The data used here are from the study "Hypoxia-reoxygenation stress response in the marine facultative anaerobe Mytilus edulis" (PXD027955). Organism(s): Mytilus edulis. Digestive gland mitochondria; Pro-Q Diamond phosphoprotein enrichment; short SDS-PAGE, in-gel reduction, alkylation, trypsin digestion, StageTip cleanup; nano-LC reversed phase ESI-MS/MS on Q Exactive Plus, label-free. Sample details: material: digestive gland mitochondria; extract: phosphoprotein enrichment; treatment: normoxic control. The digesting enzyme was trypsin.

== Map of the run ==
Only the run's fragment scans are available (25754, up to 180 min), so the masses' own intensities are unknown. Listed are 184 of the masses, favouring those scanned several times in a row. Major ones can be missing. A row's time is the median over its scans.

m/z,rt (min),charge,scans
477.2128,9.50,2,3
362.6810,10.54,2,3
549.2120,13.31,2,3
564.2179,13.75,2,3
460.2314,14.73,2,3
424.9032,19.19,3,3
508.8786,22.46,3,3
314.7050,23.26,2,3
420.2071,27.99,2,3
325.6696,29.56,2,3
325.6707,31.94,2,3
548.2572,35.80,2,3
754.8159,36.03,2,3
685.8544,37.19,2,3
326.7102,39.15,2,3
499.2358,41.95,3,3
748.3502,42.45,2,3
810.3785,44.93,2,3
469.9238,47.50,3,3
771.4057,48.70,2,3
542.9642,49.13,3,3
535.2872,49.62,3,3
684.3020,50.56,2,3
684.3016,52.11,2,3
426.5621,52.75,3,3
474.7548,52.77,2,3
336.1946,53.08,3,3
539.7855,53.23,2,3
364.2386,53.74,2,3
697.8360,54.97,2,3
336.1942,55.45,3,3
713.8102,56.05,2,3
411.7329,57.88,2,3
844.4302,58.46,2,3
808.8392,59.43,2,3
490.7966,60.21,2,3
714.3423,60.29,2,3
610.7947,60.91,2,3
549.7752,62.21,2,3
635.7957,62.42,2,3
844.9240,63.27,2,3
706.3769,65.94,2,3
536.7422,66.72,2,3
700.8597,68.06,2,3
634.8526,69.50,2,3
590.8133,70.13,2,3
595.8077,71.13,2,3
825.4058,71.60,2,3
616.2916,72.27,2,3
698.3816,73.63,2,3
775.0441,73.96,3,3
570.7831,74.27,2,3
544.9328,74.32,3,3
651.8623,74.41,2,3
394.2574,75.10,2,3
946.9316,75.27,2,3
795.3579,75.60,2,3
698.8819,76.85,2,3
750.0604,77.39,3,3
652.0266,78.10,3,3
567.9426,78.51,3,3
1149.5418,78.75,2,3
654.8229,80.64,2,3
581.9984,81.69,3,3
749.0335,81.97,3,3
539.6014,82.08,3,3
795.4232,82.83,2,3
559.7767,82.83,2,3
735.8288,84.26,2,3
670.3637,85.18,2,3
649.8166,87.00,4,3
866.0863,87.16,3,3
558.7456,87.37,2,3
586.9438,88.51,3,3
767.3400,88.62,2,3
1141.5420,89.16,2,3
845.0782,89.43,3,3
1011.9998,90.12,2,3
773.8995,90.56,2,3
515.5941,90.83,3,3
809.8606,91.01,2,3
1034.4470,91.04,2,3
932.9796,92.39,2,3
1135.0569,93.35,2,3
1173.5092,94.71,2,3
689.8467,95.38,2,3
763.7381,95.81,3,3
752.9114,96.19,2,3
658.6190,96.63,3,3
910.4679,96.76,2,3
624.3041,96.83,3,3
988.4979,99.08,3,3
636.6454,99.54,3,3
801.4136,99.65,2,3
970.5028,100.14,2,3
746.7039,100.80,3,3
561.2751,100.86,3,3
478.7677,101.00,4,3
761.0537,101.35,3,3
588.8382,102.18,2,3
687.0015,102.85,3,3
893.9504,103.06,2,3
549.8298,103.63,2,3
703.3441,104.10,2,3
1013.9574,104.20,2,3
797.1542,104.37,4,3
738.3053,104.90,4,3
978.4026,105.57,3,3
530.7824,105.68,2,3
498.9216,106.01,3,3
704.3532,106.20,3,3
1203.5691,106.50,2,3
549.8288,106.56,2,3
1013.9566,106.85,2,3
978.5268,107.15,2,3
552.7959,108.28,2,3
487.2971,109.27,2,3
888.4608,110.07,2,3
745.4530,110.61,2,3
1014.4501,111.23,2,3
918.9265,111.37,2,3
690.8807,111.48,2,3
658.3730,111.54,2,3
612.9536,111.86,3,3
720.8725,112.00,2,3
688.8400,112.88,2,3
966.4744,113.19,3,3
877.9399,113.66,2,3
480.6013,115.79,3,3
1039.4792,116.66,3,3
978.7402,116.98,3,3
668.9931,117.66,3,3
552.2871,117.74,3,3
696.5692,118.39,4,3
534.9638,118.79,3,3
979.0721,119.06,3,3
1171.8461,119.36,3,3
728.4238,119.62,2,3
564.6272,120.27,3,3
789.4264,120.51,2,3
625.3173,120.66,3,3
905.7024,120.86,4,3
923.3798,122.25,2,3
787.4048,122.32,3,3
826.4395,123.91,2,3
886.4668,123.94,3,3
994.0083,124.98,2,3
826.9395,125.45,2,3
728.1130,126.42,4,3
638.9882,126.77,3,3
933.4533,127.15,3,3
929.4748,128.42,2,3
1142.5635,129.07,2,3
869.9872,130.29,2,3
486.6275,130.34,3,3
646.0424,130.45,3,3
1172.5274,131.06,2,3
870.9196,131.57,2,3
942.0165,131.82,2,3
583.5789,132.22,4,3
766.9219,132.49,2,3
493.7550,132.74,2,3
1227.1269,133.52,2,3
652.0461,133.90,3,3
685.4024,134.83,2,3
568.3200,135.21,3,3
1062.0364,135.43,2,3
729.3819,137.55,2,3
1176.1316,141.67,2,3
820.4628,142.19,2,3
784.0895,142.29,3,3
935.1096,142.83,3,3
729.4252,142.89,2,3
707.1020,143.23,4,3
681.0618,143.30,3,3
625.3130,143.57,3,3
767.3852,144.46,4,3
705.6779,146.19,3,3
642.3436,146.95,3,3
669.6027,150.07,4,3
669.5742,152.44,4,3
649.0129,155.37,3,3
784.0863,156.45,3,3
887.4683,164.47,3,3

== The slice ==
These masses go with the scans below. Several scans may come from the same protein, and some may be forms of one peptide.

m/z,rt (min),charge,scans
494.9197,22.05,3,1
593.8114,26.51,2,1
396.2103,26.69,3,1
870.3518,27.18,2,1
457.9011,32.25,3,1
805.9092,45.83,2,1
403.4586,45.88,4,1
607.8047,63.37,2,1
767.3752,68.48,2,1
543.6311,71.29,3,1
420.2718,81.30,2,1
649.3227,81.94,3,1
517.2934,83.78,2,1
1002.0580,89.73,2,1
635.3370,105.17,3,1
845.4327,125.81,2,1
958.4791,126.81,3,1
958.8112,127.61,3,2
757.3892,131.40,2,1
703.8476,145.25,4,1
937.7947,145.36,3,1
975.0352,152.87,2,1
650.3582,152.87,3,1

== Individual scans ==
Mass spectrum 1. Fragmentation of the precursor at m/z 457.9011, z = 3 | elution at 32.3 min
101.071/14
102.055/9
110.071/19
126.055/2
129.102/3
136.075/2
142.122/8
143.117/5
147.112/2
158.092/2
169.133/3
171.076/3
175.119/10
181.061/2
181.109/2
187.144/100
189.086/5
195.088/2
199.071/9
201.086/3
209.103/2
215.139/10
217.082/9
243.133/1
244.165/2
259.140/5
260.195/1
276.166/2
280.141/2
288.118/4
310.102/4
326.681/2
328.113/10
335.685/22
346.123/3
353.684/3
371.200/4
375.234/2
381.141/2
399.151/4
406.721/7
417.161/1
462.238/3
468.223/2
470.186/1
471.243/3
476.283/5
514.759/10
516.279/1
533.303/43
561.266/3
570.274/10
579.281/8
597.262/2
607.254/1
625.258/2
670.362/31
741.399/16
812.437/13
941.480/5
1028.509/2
Fragment matches:
| m/z | ion |
|---|---|
| 175.119 | y1 |
| 276.166 | y2 |
| 375.234 | y3 |
| 476.283 | y4 |
| 533.303 | y5 |
| 670.362 | y6 |
| 335.685 | y6++ |
| 741.399 | y7 |
| 371.200 | y7++ |
| 812.437 | y8 |
| 406.721 | y8++ |
| 941.480 | y9 |
| 471.243 | y9++ |
| 1028.509 | y10 |
| 514.759 | y10++ |
| 579.281 | y11++ |
| 215.139 | b2 |
| 158.092 | y1-NH3 |
| 259.140 | y2-NH3 |
| 516.279 | y5-NH3 |
| 326.681 | y6-H2O++ |
| 462.238 | y9-H2O++ |
| 570.274 | y11-H2O++ |
| 187.144 | a2 |
| 181.109 | int AH-CO |
| 189.086 | int ES-CO |
| 195.088 | int HG |
| 199.071 | int ES-H2O |
| 201.086 | int EA |
| 209.103 | int AH |
| 217.082 | int ES |
| 243.133 | int IE |
| 280.141 | int AAH |
| 288.118 | int SEA |
| 328.113 | int ESE-H2O |
| 346.123 | int ESE |
| 417.161 | int ESEA |
| 102.055 | imm E |
| 110.071 | imm H |
Interpretation: TIESEAAHGTVTR - near certain, 99%
Source protein: Isocitrate dehydrogenase [NADP] (MEDL_67662, A0A8S3VHW6)

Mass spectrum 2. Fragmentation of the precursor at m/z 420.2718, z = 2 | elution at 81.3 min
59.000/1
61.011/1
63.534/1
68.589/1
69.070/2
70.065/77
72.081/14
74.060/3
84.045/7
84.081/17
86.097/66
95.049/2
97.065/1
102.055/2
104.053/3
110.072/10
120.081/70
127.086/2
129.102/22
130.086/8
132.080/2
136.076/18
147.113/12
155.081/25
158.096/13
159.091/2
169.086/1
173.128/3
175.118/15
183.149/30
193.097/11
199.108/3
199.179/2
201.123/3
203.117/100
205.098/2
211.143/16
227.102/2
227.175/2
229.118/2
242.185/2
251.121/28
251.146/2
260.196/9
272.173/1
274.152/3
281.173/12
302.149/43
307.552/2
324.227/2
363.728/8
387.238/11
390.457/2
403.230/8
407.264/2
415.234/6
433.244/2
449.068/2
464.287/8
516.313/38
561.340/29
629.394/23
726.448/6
Fragment matches:
| m/z | ion |
|---|---|
| 175.118 | y1 |
| 403.230 | y3 |
| 516.313 | y4 |
| 629.394 | y5 |
| 726.448 | y6 |
| 363.728 | y6++ |
| 211.143 | b2 |
| 324.227 | b3 |
| 183.149 | a2 |
| 70.065 | imm P |
| 86.097 | imm L/I |
Interpretation: LPILLDR - likely, 70%
Source protein: E3.1.3.5 (MEDL_37563, A0A8S3T186), if the peptide is right

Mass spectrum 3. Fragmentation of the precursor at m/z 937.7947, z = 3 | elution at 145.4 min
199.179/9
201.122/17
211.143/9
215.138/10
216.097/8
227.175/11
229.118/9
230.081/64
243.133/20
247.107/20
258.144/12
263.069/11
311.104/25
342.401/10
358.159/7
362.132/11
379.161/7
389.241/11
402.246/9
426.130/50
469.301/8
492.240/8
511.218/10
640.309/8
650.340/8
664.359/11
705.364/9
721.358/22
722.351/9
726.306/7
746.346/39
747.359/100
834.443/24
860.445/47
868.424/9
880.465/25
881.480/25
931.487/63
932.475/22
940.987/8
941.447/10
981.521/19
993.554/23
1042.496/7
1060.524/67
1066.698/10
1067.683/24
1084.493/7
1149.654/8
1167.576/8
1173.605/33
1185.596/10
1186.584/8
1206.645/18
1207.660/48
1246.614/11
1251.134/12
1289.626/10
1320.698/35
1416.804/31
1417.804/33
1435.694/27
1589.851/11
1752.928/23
Fragment matches:
| m/z | ion |
|---|---|
| 402.246 | y3 |
| 747.359 | y6 |
| 860.445 | y7 |
| 931.487 | y8 |
| 1060.524 | y9 |
| 1173.605 | y10 |
| 1320.698 | y11 |
| 1435.694 | y12 |
| 705.364 | b6 |
| 868.424 | b7 |
| 981.521 | b8 |
| 746.346 | b12++ |
| 1042.496 | y9-H2O |
| 640.309 | int PEHYL |
Interpretation: NVKPEHYLYTMDFLEAISEELNR - near certain, 99%
Source protein: Isocitrate dehydrogenase [NADP] (MEDL_67662, A0A8S3VHW6)

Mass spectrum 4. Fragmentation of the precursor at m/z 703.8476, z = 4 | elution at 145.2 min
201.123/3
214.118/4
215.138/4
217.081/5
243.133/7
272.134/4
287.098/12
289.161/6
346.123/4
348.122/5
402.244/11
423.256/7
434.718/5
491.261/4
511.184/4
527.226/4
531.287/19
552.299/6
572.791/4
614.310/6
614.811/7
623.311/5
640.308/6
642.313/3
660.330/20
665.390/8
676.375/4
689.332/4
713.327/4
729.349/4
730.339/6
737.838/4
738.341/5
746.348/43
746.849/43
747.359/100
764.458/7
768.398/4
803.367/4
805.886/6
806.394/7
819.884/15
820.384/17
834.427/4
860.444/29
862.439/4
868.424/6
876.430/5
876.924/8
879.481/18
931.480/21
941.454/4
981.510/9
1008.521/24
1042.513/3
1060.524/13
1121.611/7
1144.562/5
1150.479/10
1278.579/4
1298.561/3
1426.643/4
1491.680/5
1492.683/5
Fragment matches:
| m/z | ion |
|---|---|
| 289.161 | y2 |
| 402.244 | y3 |
| 531.287 | y4 |
| 660.330 | y5 |
| 747.359 | y6 |
| 860.444 | y7 |
| 931.480 | y8 |
| 1060.524 | y9 |
| 214.118 | b2 |
| 868.424 | b7 |
| 434.718 | b7++ |
| 981.510 | b8 |
| 491.261 | b8++ |
| 1144.562 | b9 |
| 572.791 | b9++ |
| 623.311 | b10++ |
| 1491.680 | b12 |
| 746.348 | b12++ |
| 819.884 | b13++ |
| 876.430 | b14++ |
| 272.134 | y2-NH3 |
| 642.313 | y5-H2O |
| 729.349 | y6-H2O |
| 730.339 | y6-NH3 |
| 1042.513 | y9-H2O |
| 614.310 | b10-H2O++ |
| 737.838 | b12-NH3++ |
| 201.123 | int IS |
| 215.138 | int LE-CO |
| 217.081 | int SE |
| 243.133 | int LE |
| 346.123 | int SEE |
| 348.122 | int TMD |
| 511.184 | int YTMD |
| 527.226 | int PEHY |
| 640.308 | int PEHYL |
| 803.367 | int PEHYLY |
| 614.811 | b10-H2O++ isotope |
| 738.341 | b12-NH3++ isotope |
| 746.849 | b12++ isotope |
| 820.384 | b13++ isotope |
| 876.924 | b14++ isotope |
| 1492.683 | b12 isotope |
Interpretation: NVKPEHYLYTMDFLEAISEELNR via the M+1 peak - near certain, 99%
Source protein: Isocitrate dehydrogenase [NADP] (MEDL_67662, A0A8S3VHW6)

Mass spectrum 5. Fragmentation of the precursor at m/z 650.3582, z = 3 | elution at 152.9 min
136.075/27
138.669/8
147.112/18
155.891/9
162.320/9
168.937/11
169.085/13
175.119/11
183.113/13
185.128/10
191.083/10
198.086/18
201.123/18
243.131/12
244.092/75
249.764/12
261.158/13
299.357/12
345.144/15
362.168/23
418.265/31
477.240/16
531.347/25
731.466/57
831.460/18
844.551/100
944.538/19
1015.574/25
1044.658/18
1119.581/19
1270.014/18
Fragment matches:
| m/z | ion |
|---|---|
| 147.112 | y1 |
| 418.265 | y4 |
| 531.347 | y5 |
| 731.466 | y7 |
| 844.551 | y8 |
| 1044.658 | y10 |
| 244.092 | b2 |
| 345.144 | b3 |
| 201.123 | y4-NH3++ |
| 362.168 | int TPY |
| 136.075 | imm Y |
Interpretation: DQTPYTAQSIISLLTGLK - very likely, 90%
Source protein: Protein furry homolog,Protein furry,Protein furry homolog-like (MEDL_17088, A0A8S3R6R8)

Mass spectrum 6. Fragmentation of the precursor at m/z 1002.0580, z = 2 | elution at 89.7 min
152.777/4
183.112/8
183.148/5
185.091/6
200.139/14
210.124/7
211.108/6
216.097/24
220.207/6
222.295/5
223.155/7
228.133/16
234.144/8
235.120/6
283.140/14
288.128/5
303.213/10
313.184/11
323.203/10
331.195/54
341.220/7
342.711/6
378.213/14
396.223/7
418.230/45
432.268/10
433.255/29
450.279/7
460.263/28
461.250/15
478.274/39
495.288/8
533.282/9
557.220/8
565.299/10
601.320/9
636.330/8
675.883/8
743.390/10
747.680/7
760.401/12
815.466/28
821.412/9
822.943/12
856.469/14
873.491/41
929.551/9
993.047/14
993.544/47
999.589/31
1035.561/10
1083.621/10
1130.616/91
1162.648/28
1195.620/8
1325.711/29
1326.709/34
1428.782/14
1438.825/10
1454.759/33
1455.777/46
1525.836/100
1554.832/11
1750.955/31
Fragment matches:
| m/z | ion |
|---|---|
| 234.144 | y2 |
| 331.195 | y3 |
| 418.230 | y4 |
| 565.299 | y5 |
| 636.330 | y6 |
| 821.412 | y8 |
| 1130.616 | y11 |
| 1428.782 | y14 |
| 1525.836 | y15 |
| 228.133 | b2 |
| 341.220 | b3 |
| 478.274 | b4 |
| 760.401 | b7 |
| 873.491 | b8 |
| 1083.621 | b10 |
| 1438.825 | b14 |
| 313.184 | y3-H2O |
| 822.943 | y16-H2O++ |
| 210.124 | b2-H2O |
| 211.108 | b2-NH3 |
| 323.203 | b3-H2O |
| 460.263 | b4-H2O |
| 461.250 | b4-NH3 |
| 743.390 | b7-NH3 |
| 856.469 | b8-NH3 |
| 675.883 | b13-NH3++ |
| 200.139 | a2 |
| 450.279 | a4 |
| 993.047 | prec-H2O++ |
| 993.544 | prec-NH3++ |
| 185.091 | int SP |
| 235.120 | int HP |
| 283.140 | int PGQ |
| 396.223 | int PGQI |
| 495.288 | int PIVNA |
Interpretation: QVIHPGQIPIVNAAFSPSK - near certain, 99%
Source protein: Citramalyl-CoA lyase, mitochondrial (MEDL_57689, A0A8S3US95)

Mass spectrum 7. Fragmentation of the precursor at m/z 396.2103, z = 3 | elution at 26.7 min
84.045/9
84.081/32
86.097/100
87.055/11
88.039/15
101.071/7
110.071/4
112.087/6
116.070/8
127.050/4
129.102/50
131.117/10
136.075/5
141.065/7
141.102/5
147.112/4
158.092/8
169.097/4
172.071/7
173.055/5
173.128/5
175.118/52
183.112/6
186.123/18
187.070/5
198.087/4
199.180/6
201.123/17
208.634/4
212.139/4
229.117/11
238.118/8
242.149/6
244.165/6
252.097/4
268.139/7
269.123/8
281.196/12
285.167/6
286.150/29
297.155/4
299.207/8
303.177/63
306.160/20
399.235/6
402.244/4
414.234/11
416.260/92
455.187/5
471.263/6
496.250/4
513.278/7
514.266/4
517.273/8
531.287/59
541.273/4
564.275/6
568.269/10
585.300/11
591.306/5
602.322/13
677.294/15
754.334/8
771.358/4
Fragment matches:
| m/z | ion |
|---|---|
| 175.118 | y1 |
| 303.177 | y2 |
| 416.260 | y3 |
| 208.634 | y3++ |
| 531.287 | y4 |
| 602.322 | y5 |
| 186.123 | b2 |
| 299.207 | b3 |
| 414.234 | b4 |
| 585.300 | b6 |
| 771.358 | b8 |
| 158.092 | y1-NH3 |
| 285.167 | y2-H2O |
| 286.150 | y2-NH3 |
| 399.235 | y3-NH3 |
| 513.278 | y4-H2O |
| 169.097 | b2-NH3 |
| 281.196 | b3-H2O |
| 141.102 | b3-H2O++ |
| 568.269 | b6-NH3 |
| 754.334 | b8-NH3 |
| 172.071 | int GN |
| 173.055 | int DG |
| 187.070 | int AD |
| 201.123 | int LD-CO |
| 229.117 | int LD |
| 242.149 | int LQ |
| 84.045 | imm Q-NH3 |
| 84.081 | imm K-NH3 |
| 86.097 | imm L/I |
| 87.055 | imm N |
| 88.039 | imm D |
| 101.071 | imm Q |
| 112.087 | imm R-NH3 |
Interpretation: GKLDGNADLQR - near certain, 99%
Source protein: Isocitrate dehydrogenase [NADP] (MEDL_67662, A0A8S3VHW6)

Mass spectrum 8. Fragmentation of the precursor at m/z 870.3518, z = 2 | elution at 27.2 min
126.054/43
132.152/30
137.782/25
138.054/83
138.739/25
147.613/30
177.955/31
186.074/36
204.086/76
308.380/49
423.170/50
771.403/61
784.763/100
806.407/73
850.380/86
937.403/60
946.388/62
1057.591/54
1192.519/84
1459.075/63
Fragment matches:
| m/z | ion |
|---|---|
| 850.380 | y8 |
| 937.403 | y9 |
| 1192.519 | y12 |
Interpretation: C(cam)SSPDPASSPESTSSDK via the M+1 peak - toss-up, 60%
Source protein: Protein furry homolog,Protein furry,Protein furry homolog-like (MEDL_17088, A0A8S3R6R8), if the peptide is right

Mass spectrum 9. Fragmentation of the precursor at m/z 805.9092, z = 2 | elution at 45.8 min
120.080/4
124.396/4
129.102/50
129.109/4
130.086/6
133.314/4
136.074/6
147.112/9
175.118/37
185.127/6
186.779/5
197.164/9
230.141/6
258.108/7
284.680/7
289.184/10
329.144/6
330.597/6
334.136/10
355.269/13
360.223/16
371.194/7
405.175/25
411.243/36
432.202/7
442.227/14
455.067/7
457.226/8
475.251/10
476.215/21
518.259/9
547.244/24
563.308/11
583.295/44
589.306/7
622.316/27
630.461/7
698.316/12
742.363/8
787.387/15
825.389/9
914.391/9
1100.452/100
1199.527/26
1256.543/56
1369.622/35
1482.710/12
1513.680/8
Fragment matches:
| m/z | ion |
|---|---|
| 175.118 | y1 |
| 411.243 | y3 |
| 583.295 | y5 |
| 698.316 | y6 |
| 914.391 | y8 |
| 1100.452 | y10 |
| 1199.527 | y11 |
| 1256.543 | y12 |
| 1369.622 | y13 |
| 1482.710 | y14 |
| 355.269 | b3 |
Interpretation: KLLGVGETDDGDVHR - near certain, 99%
Source protein: Tumor protein p53-inducible protein 11 (MEDL_13101, A0A8S3QZE8)

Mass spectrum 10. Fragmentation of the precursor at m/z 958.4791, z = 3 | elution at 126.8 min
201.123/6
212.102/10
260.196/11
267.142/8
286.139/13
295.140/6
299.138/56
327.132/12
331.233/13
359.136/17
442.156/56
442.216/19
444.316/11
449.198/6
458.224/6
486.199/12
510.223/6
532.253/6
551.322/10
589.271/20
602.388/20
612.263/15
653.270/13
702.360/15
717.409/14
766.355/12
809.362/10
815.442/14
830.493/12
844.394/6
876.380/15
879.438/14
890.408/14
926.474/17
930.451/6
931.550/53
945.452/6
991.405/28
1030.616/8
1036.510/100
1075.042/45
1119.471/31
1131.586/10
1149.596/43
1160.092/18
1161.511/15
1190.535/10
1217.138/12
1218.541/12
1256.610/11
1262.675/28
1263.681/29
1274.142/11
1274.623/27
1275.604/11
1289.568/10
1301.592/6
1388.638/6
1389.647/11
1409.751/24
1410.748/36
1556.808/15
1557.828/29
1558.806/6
Fragment matches:
| m/z | ion |
|---|---|
| 260.196 | y2 |
| 331.233 | y3 |
| 444.316 | y4 |
| 602.388 | y6 |
| 717.409 | y7 |
| 830.493 | y8 |
| 931.550 | y9 |
| 1030.616 | y10 |
| 1075.042 | y19++ |
| 1131.586 | y20++ |
| 1160.092 | y21++ |
| 1274.142 | y23++ |
| 327.132 | b2 |
| 442.156 | b3 |
| 612.263 | b5 |
| 1256.610 | b10 |
| 299.138 | a2 |
| 286.139 | int DLG |
| 532.253 | int PYRD |
Interpretation: YYDLGLPYRDQTDDQVTIDSALAIK - near certain, 99%
Source protein: Isocitrate dehydrogenase [NADP] (MEDL_67662, A0A8S3VHW6)

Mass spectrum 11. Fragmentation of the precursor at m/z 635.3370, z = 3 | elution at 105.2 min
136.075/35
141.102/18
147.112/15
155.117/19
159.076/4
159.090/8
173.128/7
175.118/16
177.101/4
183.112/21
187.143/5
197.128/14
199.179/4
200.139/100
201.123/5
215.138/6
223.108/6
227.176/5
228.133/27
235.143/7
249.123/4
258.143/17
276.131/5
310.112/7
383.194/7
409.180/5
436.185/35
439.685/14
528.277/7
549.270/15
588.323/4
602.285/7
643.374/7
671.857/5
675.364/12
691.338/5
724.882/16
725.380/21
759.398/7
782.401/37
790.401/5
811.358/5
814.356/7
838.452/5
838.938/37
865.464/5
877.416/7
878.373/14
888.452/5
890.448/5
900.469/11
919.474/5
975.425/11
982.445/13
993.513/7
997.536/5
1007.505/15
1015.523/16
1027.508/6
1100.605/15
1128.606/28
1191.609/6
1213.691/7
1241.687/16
Fragment matches:
| m/z | ion |
|---|---|
| 147.112 | y1 |
| 436.185 | y3 |
| 549.270 | y4 |
| 759.398 | y6 |
| 888.452 | y7 |
| 1191.609 | y9 |
| 724.882 | y12++ |
| 782.401 | y13++ |
| 838.938 | y14++ |
| 228.133 | b2 |
| 258.143 | y2-H2O |
| 1027.508 | y8-NH3 |
| 200.139 | a2 |
| 725.380 | y12++ isotope |
Interpretation: NILN(deam)GTVFREPILC(cam)EK - very likely, 90%
Source protein: Isocitrate dehydrogenase [NADP] (MEDL_67662, A0A8S3VHW6)

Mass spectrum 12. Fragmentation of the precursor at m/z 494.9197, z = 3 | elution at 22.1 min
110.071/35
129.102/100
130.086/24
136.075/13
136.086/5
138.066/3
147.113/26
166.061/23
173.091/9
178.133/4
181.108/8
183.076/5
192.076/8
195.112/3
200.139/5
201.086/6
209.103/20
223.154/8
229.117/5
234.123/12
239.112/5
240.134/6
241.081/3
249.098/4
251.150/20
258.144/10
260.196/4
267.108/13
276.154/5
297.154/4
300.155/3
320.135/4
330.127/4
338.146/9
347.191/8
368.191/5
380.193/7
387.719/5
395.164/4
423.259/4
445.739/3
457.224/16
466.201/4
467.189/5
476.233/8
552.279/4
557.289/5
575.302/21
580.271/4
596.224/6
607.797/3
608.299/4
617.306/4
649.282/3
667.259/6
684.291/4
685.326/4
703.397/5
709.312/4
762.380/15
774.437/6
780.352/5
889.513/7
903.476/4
Fragment matches:
| m/z | ion |
|---|---|
| 147.113 | y1 |
| 703.397 | y6 |
| 774.437 | y7 |
| 387.719 | y7++ |
| 258.144 | b2 |
| 709.312 | b6 |
| 780.352 | b7 |
| 129.102 | y1-H2O |
| 130.086 | y1-NH3 |
| 240.134 | b2-H2O |
| 136.075 | imm Y |
Interpretation: KENSYSALQIDSK - very likely, 90%
Source protein: Uncharacterized protein (MEDL_52729, A0A8S3UCM7)

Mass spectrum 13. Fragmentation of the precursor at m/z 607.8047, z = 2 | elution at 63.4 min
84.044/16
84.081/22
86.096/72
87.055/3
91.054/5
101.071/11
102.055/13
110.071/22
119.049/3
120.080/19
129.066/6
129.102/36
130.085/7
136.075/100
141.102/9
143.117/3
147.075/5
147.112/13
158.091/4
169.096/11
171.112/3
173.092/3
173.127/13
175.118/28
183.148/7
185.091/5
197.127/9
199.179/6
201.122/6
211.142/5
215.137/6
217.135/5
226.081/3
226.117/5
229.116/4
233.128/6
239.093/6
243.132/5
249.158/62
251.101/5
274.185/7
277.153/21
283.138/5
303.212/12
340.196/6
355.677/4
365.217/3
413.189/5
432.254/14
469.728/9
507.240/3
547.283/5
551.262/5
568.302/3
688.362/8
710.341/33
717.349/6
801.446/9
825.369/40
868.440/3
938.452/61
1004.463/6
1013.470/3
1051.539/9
Fragment matches:
| m/z | ion |
|---|---|
| 175.118 | y1 |
| 303.212 | y2 |
| 432.254 | y3 |
| 547.283 | y4 |
| 710.341 | y5 |
| 355.677 | y5++ |
| 825.369 | y6 |
| 413.189 | y6++ |
| 938.452 | y7 |
| 469.728 | y7++ |
| 1051.539 | y8 |
| 277.153 | b2 |
| 158.091 | y1-NH3 |
| 249.158 | a2 |
| 201.122 | int LD-CO |
| 229.116 | int LD |
| 84.044 | imm E-H2O |
| 84.081 | imm K-NH3 |
| 86.096 | imm L/I |
| 102.055 | imm E |
| 136.075 | imm Y |
Interpretation: YLLDYDEKR - near certain, 99%
Source protein: E3.1.3.5 (MEDL_37563, A0A8S3T186)

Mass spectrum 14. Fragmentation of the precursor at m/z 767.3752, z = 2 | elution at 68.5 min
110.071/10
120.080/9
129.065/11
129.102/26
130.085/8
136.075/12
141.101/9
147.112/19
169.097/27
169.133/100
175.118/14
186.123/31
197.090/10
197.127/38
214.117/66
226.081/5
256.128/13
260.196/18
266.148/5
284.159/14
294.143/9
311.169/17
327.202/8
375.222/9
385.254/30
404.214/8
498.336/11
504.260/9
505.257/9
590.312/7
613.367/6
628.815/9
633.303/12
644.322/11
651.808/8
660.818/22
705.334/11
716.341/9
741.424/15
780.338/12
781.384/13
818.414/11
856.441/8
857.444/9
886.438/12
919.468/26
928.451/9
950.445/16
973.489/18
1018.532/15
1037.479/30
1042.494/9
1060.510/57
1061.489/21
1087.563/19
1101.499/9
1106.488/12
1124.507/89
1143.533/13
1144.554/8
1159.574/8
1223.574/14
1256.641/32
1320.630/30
Fragment matches:
| m/z | ion |
|---|---|
| 147.112 | y1 |
| 260.196 | y2 |
| 375.222 | y3 |
| 504.260 | y4 |
| 633.303 | y5 |
| 780.338 | y6 |
| 950.445 | y8 |
| 1037.479 | y9 |
| 1124.507 | y10 |
| 1223.574 | y11 |
| 1320.630 | y12 |
| 660.818 | y12++ |
| 214.117 | b2 |
| 311.169 | b3 |
| 129.102 | y1-H2O |
| 130.085 | y1-NH3 |
| 716.341 | y6-CH4SO |
| 1060.510 | y10-CH4SO |
| 1106.488 | y10-H2O |
| 1159.574 | y11-CH4SO |
| 628.815 | y12-CH4SO++ |
| 651.808 | y12-H2O++ |
| 197.090 | b2-NH3 |
| 294.143 | b3-NH3 |
| 186.123 | a2 |
| 266.148 | int PVS-H2O |
| 284.159 | int PVS |
Interpretation: VNPVSSGLM(ox)EEDLK - near certain, 99%
Source protein: Citramalyl-CoA lyase, mitochondrial (MEDL_57689, A0A8S3US95)

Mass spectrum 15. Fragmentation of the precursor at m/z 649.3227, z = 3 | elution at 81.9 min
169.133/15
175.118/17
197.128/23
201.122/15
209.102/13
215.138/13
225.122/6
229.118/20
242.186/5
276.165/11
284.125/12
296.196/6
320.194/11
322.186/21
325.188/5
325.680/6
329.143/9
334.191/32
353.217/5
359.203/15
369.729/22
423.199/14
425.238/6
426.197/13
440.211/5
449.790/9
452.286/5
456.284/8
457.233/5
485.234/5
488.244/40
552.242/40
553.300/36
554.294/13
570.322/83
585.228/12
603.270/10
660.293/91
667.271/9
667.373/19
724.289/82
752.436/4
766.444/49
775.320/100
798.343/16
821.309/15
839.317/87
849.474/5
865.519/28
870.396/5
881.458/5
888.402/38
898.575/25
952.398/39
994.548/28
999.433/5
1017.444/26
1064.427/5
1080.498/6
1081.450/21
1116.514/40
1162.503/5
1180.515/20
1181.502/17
Fragment matches:
| m/z | ion |
|---|---|
| 175.118 | y1 |
| 276.165 | y2 |
| 423.199 | y3 |
| 552.242 | y4 |
| 667.271 | y5 |
| 724.289 | y6 |
| 839.317 | y7 |
| 952.398 | y8 |
| 1081.450 | y9 |
| 1180.515 | y10 |
| 242.186 | b2 |
| 456.284 | b4 |
| 570.322 | b5 |
| 667.373 | b6 |
| 334.191 | b6++ |
| 766.444 | b7 |
| 865.519 | b8 |
| 994.548 | b9 |
| 359.203 | y3-CH4SO |
| 488.244 | y4-CH4SO |
| 603.270 | y5-CH4SO |
| 660.293 | y6-CH4SO |
| 775.320 | y7-CH4SO |
| 821.309 | y7-H2O |
| 888.402 | y8-CH4SO |
| 1017.444 | y9-CH4SO |
| 1064.427 | y9-NH3 |
| 1116.514 | y10-CH4SO |
| 1162.503 | y10-H2O |
| 553.300 | b5-NH3 |
| 325.188 | b6-H2O++ |
| 325.680 | b6-NH3++ |
| 169.133 | int PV-CO |
| 197.128 | int PV |
| 201.122 | int VE-CO |
| 229.118 | int VE |
| 296.196 | int PVV |
| 329.143 | int VDN |
| 425.238 | int PVVE |
| 426.197 | int VDNP |
Interpretation: IKVDNPVVELDGDEM(ox)TR - near certain, 99%
Source protein: Isocitrate dehydrogenase [NADP] (MEDL_67662, A0A8S3VHW6)

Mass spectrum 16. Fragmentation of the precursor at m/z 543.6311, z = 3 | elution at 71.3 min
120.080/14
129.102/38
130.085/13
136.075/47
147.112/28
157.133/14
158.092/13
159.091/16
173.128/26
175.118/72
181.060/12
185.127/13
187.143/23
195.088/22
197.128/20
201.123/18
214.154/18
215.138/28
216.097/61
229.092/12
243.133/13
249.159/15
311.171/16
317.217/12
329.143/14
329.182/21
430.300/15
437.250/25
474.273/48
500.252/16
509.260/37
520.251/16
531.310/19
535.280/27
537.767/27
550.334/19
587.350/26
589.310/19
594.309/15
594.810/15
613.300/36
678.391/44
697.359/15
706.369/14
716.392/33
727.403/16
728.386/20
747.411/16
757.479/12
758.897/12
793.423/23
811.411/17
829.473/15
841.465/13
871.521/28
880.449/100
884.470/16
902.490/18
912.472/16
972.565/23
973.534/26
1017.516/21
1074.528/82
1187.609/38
Fragment matches:
| m/z | ion |
|---|---|
| 175.118 | y1 |
| 437.250 | y3 |
| 550.334 | y4 |
| 678.391 | y5 |
| 793.423 | y6 |
| 880.449 | y7 |
| 1017.516 | y8 |
| 509.260 | y8++ |
| 1074.528 | y9 |
| 537.767 | y9++ |
| 1187.609 | y10 |
| 594.309 | y10++ |
| 201.123 | b2 |
| 329.182 | b3 |
| 158.092 | y1-NH3 |
| 500.252 | y8-H2O++ |
| 706.369 | y12-NH3++ |
| 311.171 | b3-H2O |
| 173.128 | a2 |
| 195.088 | int GH |
| 216.097 | int SQ |
| 136.075 | imm Y |
| 594.810 | y10++ isotope |
Interpretation: LSQILGHSDQLYVR - near certain, 99%
Source protein: Tumor protein p53-inducible protein 11 (MEDL_13101, A0A8S3QZE8)

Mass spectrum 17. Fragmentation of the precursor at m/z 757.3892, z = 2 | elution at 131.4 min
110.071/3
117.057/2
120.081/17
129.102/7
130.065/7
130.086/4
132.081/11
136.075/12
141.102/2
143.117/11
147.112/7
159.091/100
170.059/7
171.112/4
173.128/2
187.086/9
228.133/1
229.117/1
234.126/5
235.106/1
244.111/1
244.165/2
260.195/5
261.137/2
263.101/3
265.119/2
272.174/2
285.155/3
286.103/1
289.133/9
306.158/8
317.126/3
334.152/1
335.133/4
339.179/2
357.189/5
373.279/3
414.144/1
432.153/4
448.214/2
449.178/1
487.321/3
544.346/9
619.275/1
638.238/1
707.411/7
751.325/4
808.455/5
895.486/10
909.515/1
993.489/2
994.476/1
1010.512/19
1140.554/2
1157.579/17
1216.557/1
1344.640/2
Fragment matches:
| m/z | ion |
|---|---|
| 147.112 | y1 |
| 260.195 | y2 |
| 373.279 | y3 |
| 487.321 | y4 |
| 544.346 | y5 |
| 707.411 | y6 |
| 808.455 | y7 |
| 895.486 | y8 |
| 1010.512 | y9 |
| 1157.579 | y10 |
| 171.112 | b2 |
| 357.189 | b3 |
| 129.102 | y1-H2O |
| 130.086 | y1-NH3 |
| 993.489 | y9-NH3 |
| 1140.554 | y10-NH3 |
| 339.179 | b3-H2O |
| 143.117 | a2 |
| 228.133 | int NL |
| 235.106 | int FD-CO |
| 263.101 | int FD |
| 265.119 | int TY |
| 285.155 | int GNL |
| 306.158 | int WF-CO |
| 334.152 | int WF |
| 335.133 | int YGN |
| 448.214 | int YGNL |
| 449.178 | int WFD |
| 120.081 | imm F |
| 136.075 | imm Y |
| 159.091 | imm W |
Interpretation: GLWFDSTYGNLLK - near certain, 99%
Source protein: E3.1.3.5 (MEDL_37563, A0A8S3T186)

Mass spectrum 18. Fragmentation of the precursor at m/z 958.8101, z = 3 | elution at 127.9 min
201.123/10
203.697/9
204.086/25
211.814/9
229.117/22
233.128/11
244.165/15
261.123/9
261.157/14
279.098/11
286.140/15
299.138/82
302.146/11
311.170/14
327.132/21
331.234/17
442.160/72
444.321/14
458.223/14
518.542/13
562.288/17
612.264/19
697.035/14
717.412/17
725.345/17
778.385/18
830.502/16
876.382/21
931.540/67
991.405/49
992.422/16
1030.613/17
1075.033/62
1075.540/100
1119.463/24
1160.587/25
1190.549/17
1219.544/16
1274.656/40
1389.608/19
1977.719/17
Fragment matches:
| m/z | ion |
|---|---|
| 331.234 | y3 |
| 444.321 | y4 |
| 717.412 | y7 |
| 830.502 | y8 |
| 931.540 | y9 |
| 1030.613 | y10 |
| 1075.540 | y19++ |
| 1160.587 | y21++ |
| 1274.656 | y23++ |
| 327.132 | b2 |
| 442.160 | b3 |
| 612.264 | b5 |
| 725.345 | b6 |
| 562.288 | b9-H2O++ |
| 299.138 | a2 |
| 201.123 | int VT |
| 229.117 | int DL |
| 233.128 | int PY-CO |
| 261.123 | int PY |
| 279.098 | int YD |
| 286.140 | int DLG |
Interpretation: YYDLGLPYRDQ(deam)TDDQVTIDSALAIK - toss-up, 40%; alternatively YYDLGLPYRDQTDDQ(deam)VTIDSALAIK - long shot, 30%; alternatively YYDLGLPYRDQTDDQVTIDSALAIK via the M+1 peak - long shot, 10%
Source protein: Isocitrate dehydrogenase [NADP] (MEDL_67662, A0A8S3VHW6)

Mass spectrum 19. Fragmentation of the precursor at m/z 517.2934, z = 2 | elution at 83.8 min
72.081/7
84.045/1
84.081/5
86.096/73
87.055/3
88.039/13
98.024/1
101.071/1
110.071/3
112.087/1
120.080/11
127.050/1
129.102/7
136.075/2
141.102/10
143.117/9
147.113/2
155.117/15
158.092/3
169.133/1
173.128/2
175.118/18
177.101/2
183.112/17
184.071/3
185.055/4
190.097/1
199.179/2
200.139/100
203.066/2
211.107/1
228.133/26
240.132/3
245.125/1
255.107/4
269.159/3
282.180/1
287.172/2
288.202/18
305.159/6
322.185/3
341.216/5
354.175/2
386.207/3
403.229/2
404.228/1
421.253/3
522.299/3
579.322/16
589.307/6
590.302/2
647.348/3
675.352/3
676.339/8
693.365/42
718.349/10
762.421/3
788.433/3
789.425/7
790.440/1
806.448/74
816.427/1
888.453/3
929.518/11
Fragment matches:
| m/z | ion |
|---|---|
| 175.118 | y1 |
| 322.185 | y2 |
| 421.253 | y3 |
| 522.299 | y4 |
| 579.322 | y5 |
| 693.365 | y6 |
| 806.448 | y7 |
| 228.133 | b2 |
| 341.216 | b3 |
| 158.092 | y1-NH3 |
| 305.159 | y2-NH3 |
| 404.228 | y3-NH3 |
| 675.352 | y6-H2O |
| 676.339 | y6-NH3 |
| 788.433 | y7-H2O |
| 789.425 | y7-NH3 |
| 211.107 | b2-NH3 |
| 87.055 | a1 |
| 200.139 | a2 |
| 72.081 | imm V |
| 86.096 | imm L/I |
| 112.087 | imm R-NH3 |
| 120.080 | imm F |
Interpretation: NILNGTVFR - near certain, 99%
Source protein: Isocitrate dehydrogenase [NADP] (MEDL_67662, A0A8S3VHW6)
Looks chimeric with: GSGIEWDLR [z=2] - y2 288.202, y3 403.229, y4 589.307, y5 718.349, y7 888.453

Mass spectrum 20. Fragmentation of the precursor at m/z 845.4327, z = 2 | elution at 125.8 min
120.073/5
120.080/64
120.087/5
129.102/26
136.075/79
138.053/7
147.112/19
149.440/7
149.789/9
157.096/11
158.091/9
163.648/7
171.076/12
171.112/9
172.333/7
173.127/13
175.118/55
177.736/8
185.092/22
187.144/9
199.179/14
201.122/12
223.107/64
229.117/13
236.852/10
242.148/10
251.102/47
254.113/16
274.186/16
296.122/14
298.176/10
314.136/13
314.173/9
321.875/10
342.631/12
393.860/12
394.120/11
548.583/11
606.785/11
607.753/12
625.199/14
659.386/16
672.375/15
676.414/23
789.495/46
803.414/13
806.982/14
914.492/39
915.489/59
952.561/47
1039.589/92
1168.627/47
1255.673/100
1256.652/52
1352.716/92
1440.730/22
Fragment matches:
| m/z | ion |
|---|---|
| 175.118 | y1 |
| 676.414 | y5 |
| 789.495 | y6 |
| 952.561 | y7 |
| 1039.589 | y8 |
| 1168.627 | y9 |
| 1255.673 | y10 |
| 1352.716 | y11 |
| 251.102 | b2 |
| 158.091 | y1-NH3 |
| 659.386 | y5-NH3 |
| 223.107 | a2 |
| 157.096 | int SP-CO |
| 185.092 | int SP |
| 242.148 | int IQ |
| 296.122 | int PSE-H2O |
| 314.136 | int PSE |
| 120.080 | imm F |
| 136.075 | imm Y |
Interpretation: SYSPSESYIQLFLR - very likely, 90%
Source protein: CD109 (MEDL_27544, A0A8S3RZA6)

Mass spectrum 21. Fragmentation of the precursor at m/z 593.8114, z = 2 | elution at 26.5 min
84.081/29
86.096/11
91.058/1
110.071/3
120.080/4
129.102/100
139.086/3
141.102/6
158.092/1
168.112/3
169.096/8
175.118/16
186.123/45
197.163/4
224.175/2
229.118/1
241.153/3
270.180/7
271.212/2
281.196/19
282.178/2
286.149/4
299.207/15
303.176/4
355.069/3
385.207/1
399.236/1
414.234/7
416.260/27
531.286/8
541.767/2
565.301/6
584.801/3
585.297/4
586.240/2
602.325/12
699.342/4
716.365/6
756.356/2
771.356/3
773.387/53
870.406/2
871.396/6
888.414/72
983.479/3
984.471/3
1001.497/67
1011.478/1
The same neutral mass as scan 7, at another charge and at about the same time. Recurring here: scan 7's b4, b6, b8, y1, y2, y3, y4 and y5.
Fragment matches:
| m/z | ion |
|---|---|
| 175.118 | y1 |
| 303.176 | y2 |
| 416.260 | y3 |
| 531.286 | y4 |
| 602.325 | y5 |
| 716.365 | y6 |
| 773.387 | y7 |
| 888.414 | y8 |
| 1001.497 | y9 |
| 565.301 | y10++ |
| 186.123 | b2 |
| 299.207 | b3 |
| 414.234 | b4 |
| 585.297 | b6 |
| 771.356 | b8 |
| 158.092 | y1-NH3 |
| 286.149 | y2-NH3 |
| 399.236 | y3-NH3 |
| 699.342 | y6-NH3 |
| 756.356 | y7-NH3 |
| 870.406 | y8-H2O |
| 983.479 | y9-H2O |
| 984.471 | y9-NH3 |
| 168.112 | b2-H2O |
| 169.096 | b2-NH3 |
| 281.196 | b3-H2O |
| 282.178 | b3-NH3 |
| 271.212 | a3 |
| 584.801 | prec-H2O++ |
| 229.118 | int LD |
| 84.081 | imm K-NH3 |
| 86.096 | imm L/I |
Interpretation: GKLDGNADLQR - near certain, 99%
Source protein: Isocitrate dehydrogenase [NADP] (MEDL_67662, A0A8S3VHW6)

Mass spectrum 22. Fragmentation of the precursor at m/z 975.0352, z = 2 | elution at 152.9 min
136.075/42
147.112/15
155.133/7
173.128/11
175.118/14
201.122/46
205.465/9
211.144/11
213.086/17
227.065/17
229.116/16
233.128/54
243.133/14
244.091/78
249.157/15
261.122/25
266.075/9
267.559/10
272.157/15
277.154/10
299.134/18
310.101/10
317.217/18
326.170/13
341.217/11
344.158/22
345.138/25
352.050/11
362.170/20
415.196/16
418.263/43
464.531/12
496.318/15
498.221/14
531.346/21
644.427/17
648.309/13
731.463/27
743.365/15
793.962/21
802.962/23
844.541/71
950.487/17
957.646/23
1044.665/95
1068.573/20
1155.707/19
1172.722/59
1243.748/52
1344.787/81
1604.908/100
The same neutral mass as scan 5, at another charge and at about the same time. Recurring here: that scan's b2, b3, y1, y4, y5, y7, y8 and y10.
Fragment matches:
| m/z | ion |
|---|---|
| 147.112 | y1 |
| 317.217 | y3 |
| 418.263 | y4 |
| 531.346 | y5 |
| 644.427 | y6 |
| 731.463 | y7 |
| 844.541 | y8 |
| 957.646 | y9 |
| 1044.665 | y10 |
| 1172.722 | y11 |
| 1243.748 | y12 |
| 1344.787 | y13 |
| 1604.908 | y15 |
| 802.962 | y15++ |
| 244.091 | b2 |
| 345.138 | b3 |
| 1155.707 | y11-NH3 |
| 793.962 | y15-H2O++ |
| 227.065 | b2-NH3 |
| 173.128 | int SI-CO |
| 201.122 | int SI |
| 233.128 | int PY-CO |
| 261.122 | int PY |
| 272.157 | int LTG |
| 344.158 | int TPY-H2O |
| 362.170 | int TPY |
| 136.075 | imm Y |
Interpretation: DQTPYTAQSIISLLTGLK - near certain, 99%
Source protein: Protein furry homolog,Protein furry,Protein furry homolog-like (MEDL_17088, A0A8S3R6R8)

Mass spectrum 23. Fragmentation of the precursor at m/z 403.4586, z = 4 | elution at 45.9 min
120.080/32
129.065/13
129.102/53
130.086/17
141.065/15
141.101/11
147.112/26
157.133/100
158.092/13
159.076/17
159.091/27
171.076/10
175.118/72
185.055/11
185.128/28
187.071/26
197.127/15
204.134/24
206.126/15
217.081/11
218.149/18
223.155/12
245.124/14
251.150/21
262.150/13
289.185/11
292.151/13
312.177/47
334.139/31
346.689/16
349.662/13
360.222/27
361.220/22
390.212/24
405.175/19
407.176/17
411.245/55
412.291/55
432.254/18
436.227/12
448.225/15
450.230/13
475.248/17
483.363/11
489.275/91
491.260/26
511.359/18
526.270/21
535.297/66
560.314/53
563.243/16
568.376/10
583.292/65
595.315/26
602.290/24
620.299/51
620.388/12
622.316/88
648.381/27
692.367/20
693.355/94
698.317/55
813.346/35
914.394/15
Same neutral mass as scan 9, at another charge and at about the same time. Recurring here: that scan's y1, y3, y5, y6 and y8.
Fragment matches:
| m/z | ion |
|---|---|
| 175.118 | y1 |
| 312.177 | y2 |
| 411.245 | y3 |
| 206.126 | y3++ |
| 526.270 | y4 |
| 583.292 | y5 |
| 292.151 | y5++ |
| 698.317 | y6 |
| 349.662 | y6++ |
| 813.346 | y7 |
| 407.176 | y7++ |
| 914.394 | y8 |
| 412.291 | b4 |
| 511.359 | b5 |
| 568.376 | b6 |
| 158.092 | y1-NH3 |
| 483.363 | a5 |
Interpretation: KLLGVGETDDGDVHR - near certain, 99%
Source protein: Tumor protein p53-inducible protein 11 (MEDL_13101, A0A8S3QZE8)

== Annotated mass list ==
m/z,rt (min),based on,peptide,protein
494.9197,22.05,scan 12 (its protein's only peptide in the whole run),KENSYSALQIDSK,Uncharacterized protein (A0A8S3UCM7) (rests on one peptide)
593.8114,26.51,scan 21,GKLDGNADLQR,Isocitrate dehydrogenase [NADP] (A0A8S3VHW6)
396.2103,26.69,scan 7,GKLDGNADLQR,Isocitrate dehydrogenase [NADP] (A0A8S3VHW6)
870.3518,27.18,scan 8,C(cam)SSPDPASSPESTSSDK via the M+1 peak (uncertain),"Protein furry homolog,Protein furry,Protein furry homolog-like (A0A8S3R6R8), if the peptide is right"
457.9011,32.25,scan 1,TIESEAAHGTVTR,Isocitrate dehydrogenase [NADP] (A0A8S3VHW6)
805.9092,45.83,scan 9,KLLGVGETDDGDVHR,Tumor protein p53-inducible protein 11 (A0A8S3QZE8)
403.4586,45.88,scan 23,KLLGVGETDDGDVHR,Tumor protein p53-inducible protein 11 (A0A8S3QZE8)
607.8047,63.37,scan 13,YLLDYDEKR,E3.1.3.5 (A0A8S3T186)
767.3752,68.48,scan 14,VNPVSSGLM(ox)EEDLK,"Citramalyl-CoA lyase, mitochondrial (A0A8S3US95)"
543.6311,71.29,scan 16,LSQILGHSDQLYVR,Tumor protein p53-inducible protein 11 (A0A8S3QZE8)
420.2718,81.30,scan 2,LPILLDR (uncertain),"E3.1.3.5 (A0A8S3T186), if the peptide is right"
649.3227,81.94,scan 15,IKVDNPVVELDGDEM(ox)TR,Isocitrate dehydrogenase [NADP] (A0A8S3VHW6)
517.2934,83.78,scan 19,NILNGTVFR,Isocitrate dehydrogenase [NADP] (A0A8S3VHW6)
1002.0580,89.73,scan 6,QVIHPGQIPIVNAAFSPSK,"Citramalyl-CoA lyase, mitochondrial (A0A8S3US95)"
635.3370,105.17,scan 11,NILN(deam)GTVFREPILC(cam)EK,Isocitrate dehydrogenase [NADP] (A0A8S3VHW6)
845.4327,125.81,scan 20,SYSPSESYIQLFLR,CD109 (A0A8S3RZA6)
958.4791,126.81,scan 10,YYDLGLPYRDQTDDQVTIDSALAIK,Isocitrate dehydrogenase [NADP] (A0A8S3VHW6)
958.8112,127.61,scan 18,YYDLGLPYRDQ(deam)TDDQVTIDSALAIK (modification uncertain),Isocitrate dehydrogenase [NADP] (A0A8S3VHW6)
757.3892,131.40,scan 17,GLWFDSTYGNLLK,E3.1.3.5 (A0A8S3T186)
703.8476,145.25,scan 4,NVKPEHYLYTMDFLEAISEELNR via the M+1 peak,Isocitrate dehydrogenase [NADP] (A0A8S3VHW6)
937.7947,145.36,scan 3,NVKPEHYLYTMDFLEAISEELNR,Isocitrate dehydrogenase [NADP] (A0A8S3VHW6)
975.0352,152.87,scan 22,DQTPYTAQSIISLLTGLK,"Protein furry homolog,Protein furry,Protein furry homolog-like (A0A8S3R6R8)"
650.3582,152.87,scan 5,DQTPYTAQSIISLLTGLK,"Protein furry homolog,Protein furry,Protein furry homolog-like (A0A8S3R6R8)"

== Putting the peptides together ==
- Scans 1, 3, 4, 7, 10, 11, 15, 18, 19 and 21: 7 peptides of Isocitrate dehydrogenase [NADP] (MEDL_67662, A0A8S3VHW6). These scans cover residues 42-58, 79-103, 139-154, 339-351, 381-391 and 422-444 of its 448 residues.
- Scans 6 and 14: 2 peptides of Citramalyl-CoA lyase, mitochondrial (MEDL_57689, A0A8S3US95). These scans cover residues 205-218 and 368-386 of its 438 residues.
- Scans 9, 16 and 23: 2 peptides of Tumor protein p53-inducible protein 11 (MEDL_13101, A0A8S3QZE8). These scans cover residues 28-42 and 45-58 of its 155 residues.
- Scans 13 and 17: 2 peptides of E3.1.3.5 (MEDL_37563, A0A8S3T186). These scans cover residues 75-87 and 241-249 of its 513 residues. Scan 2 may belong here too.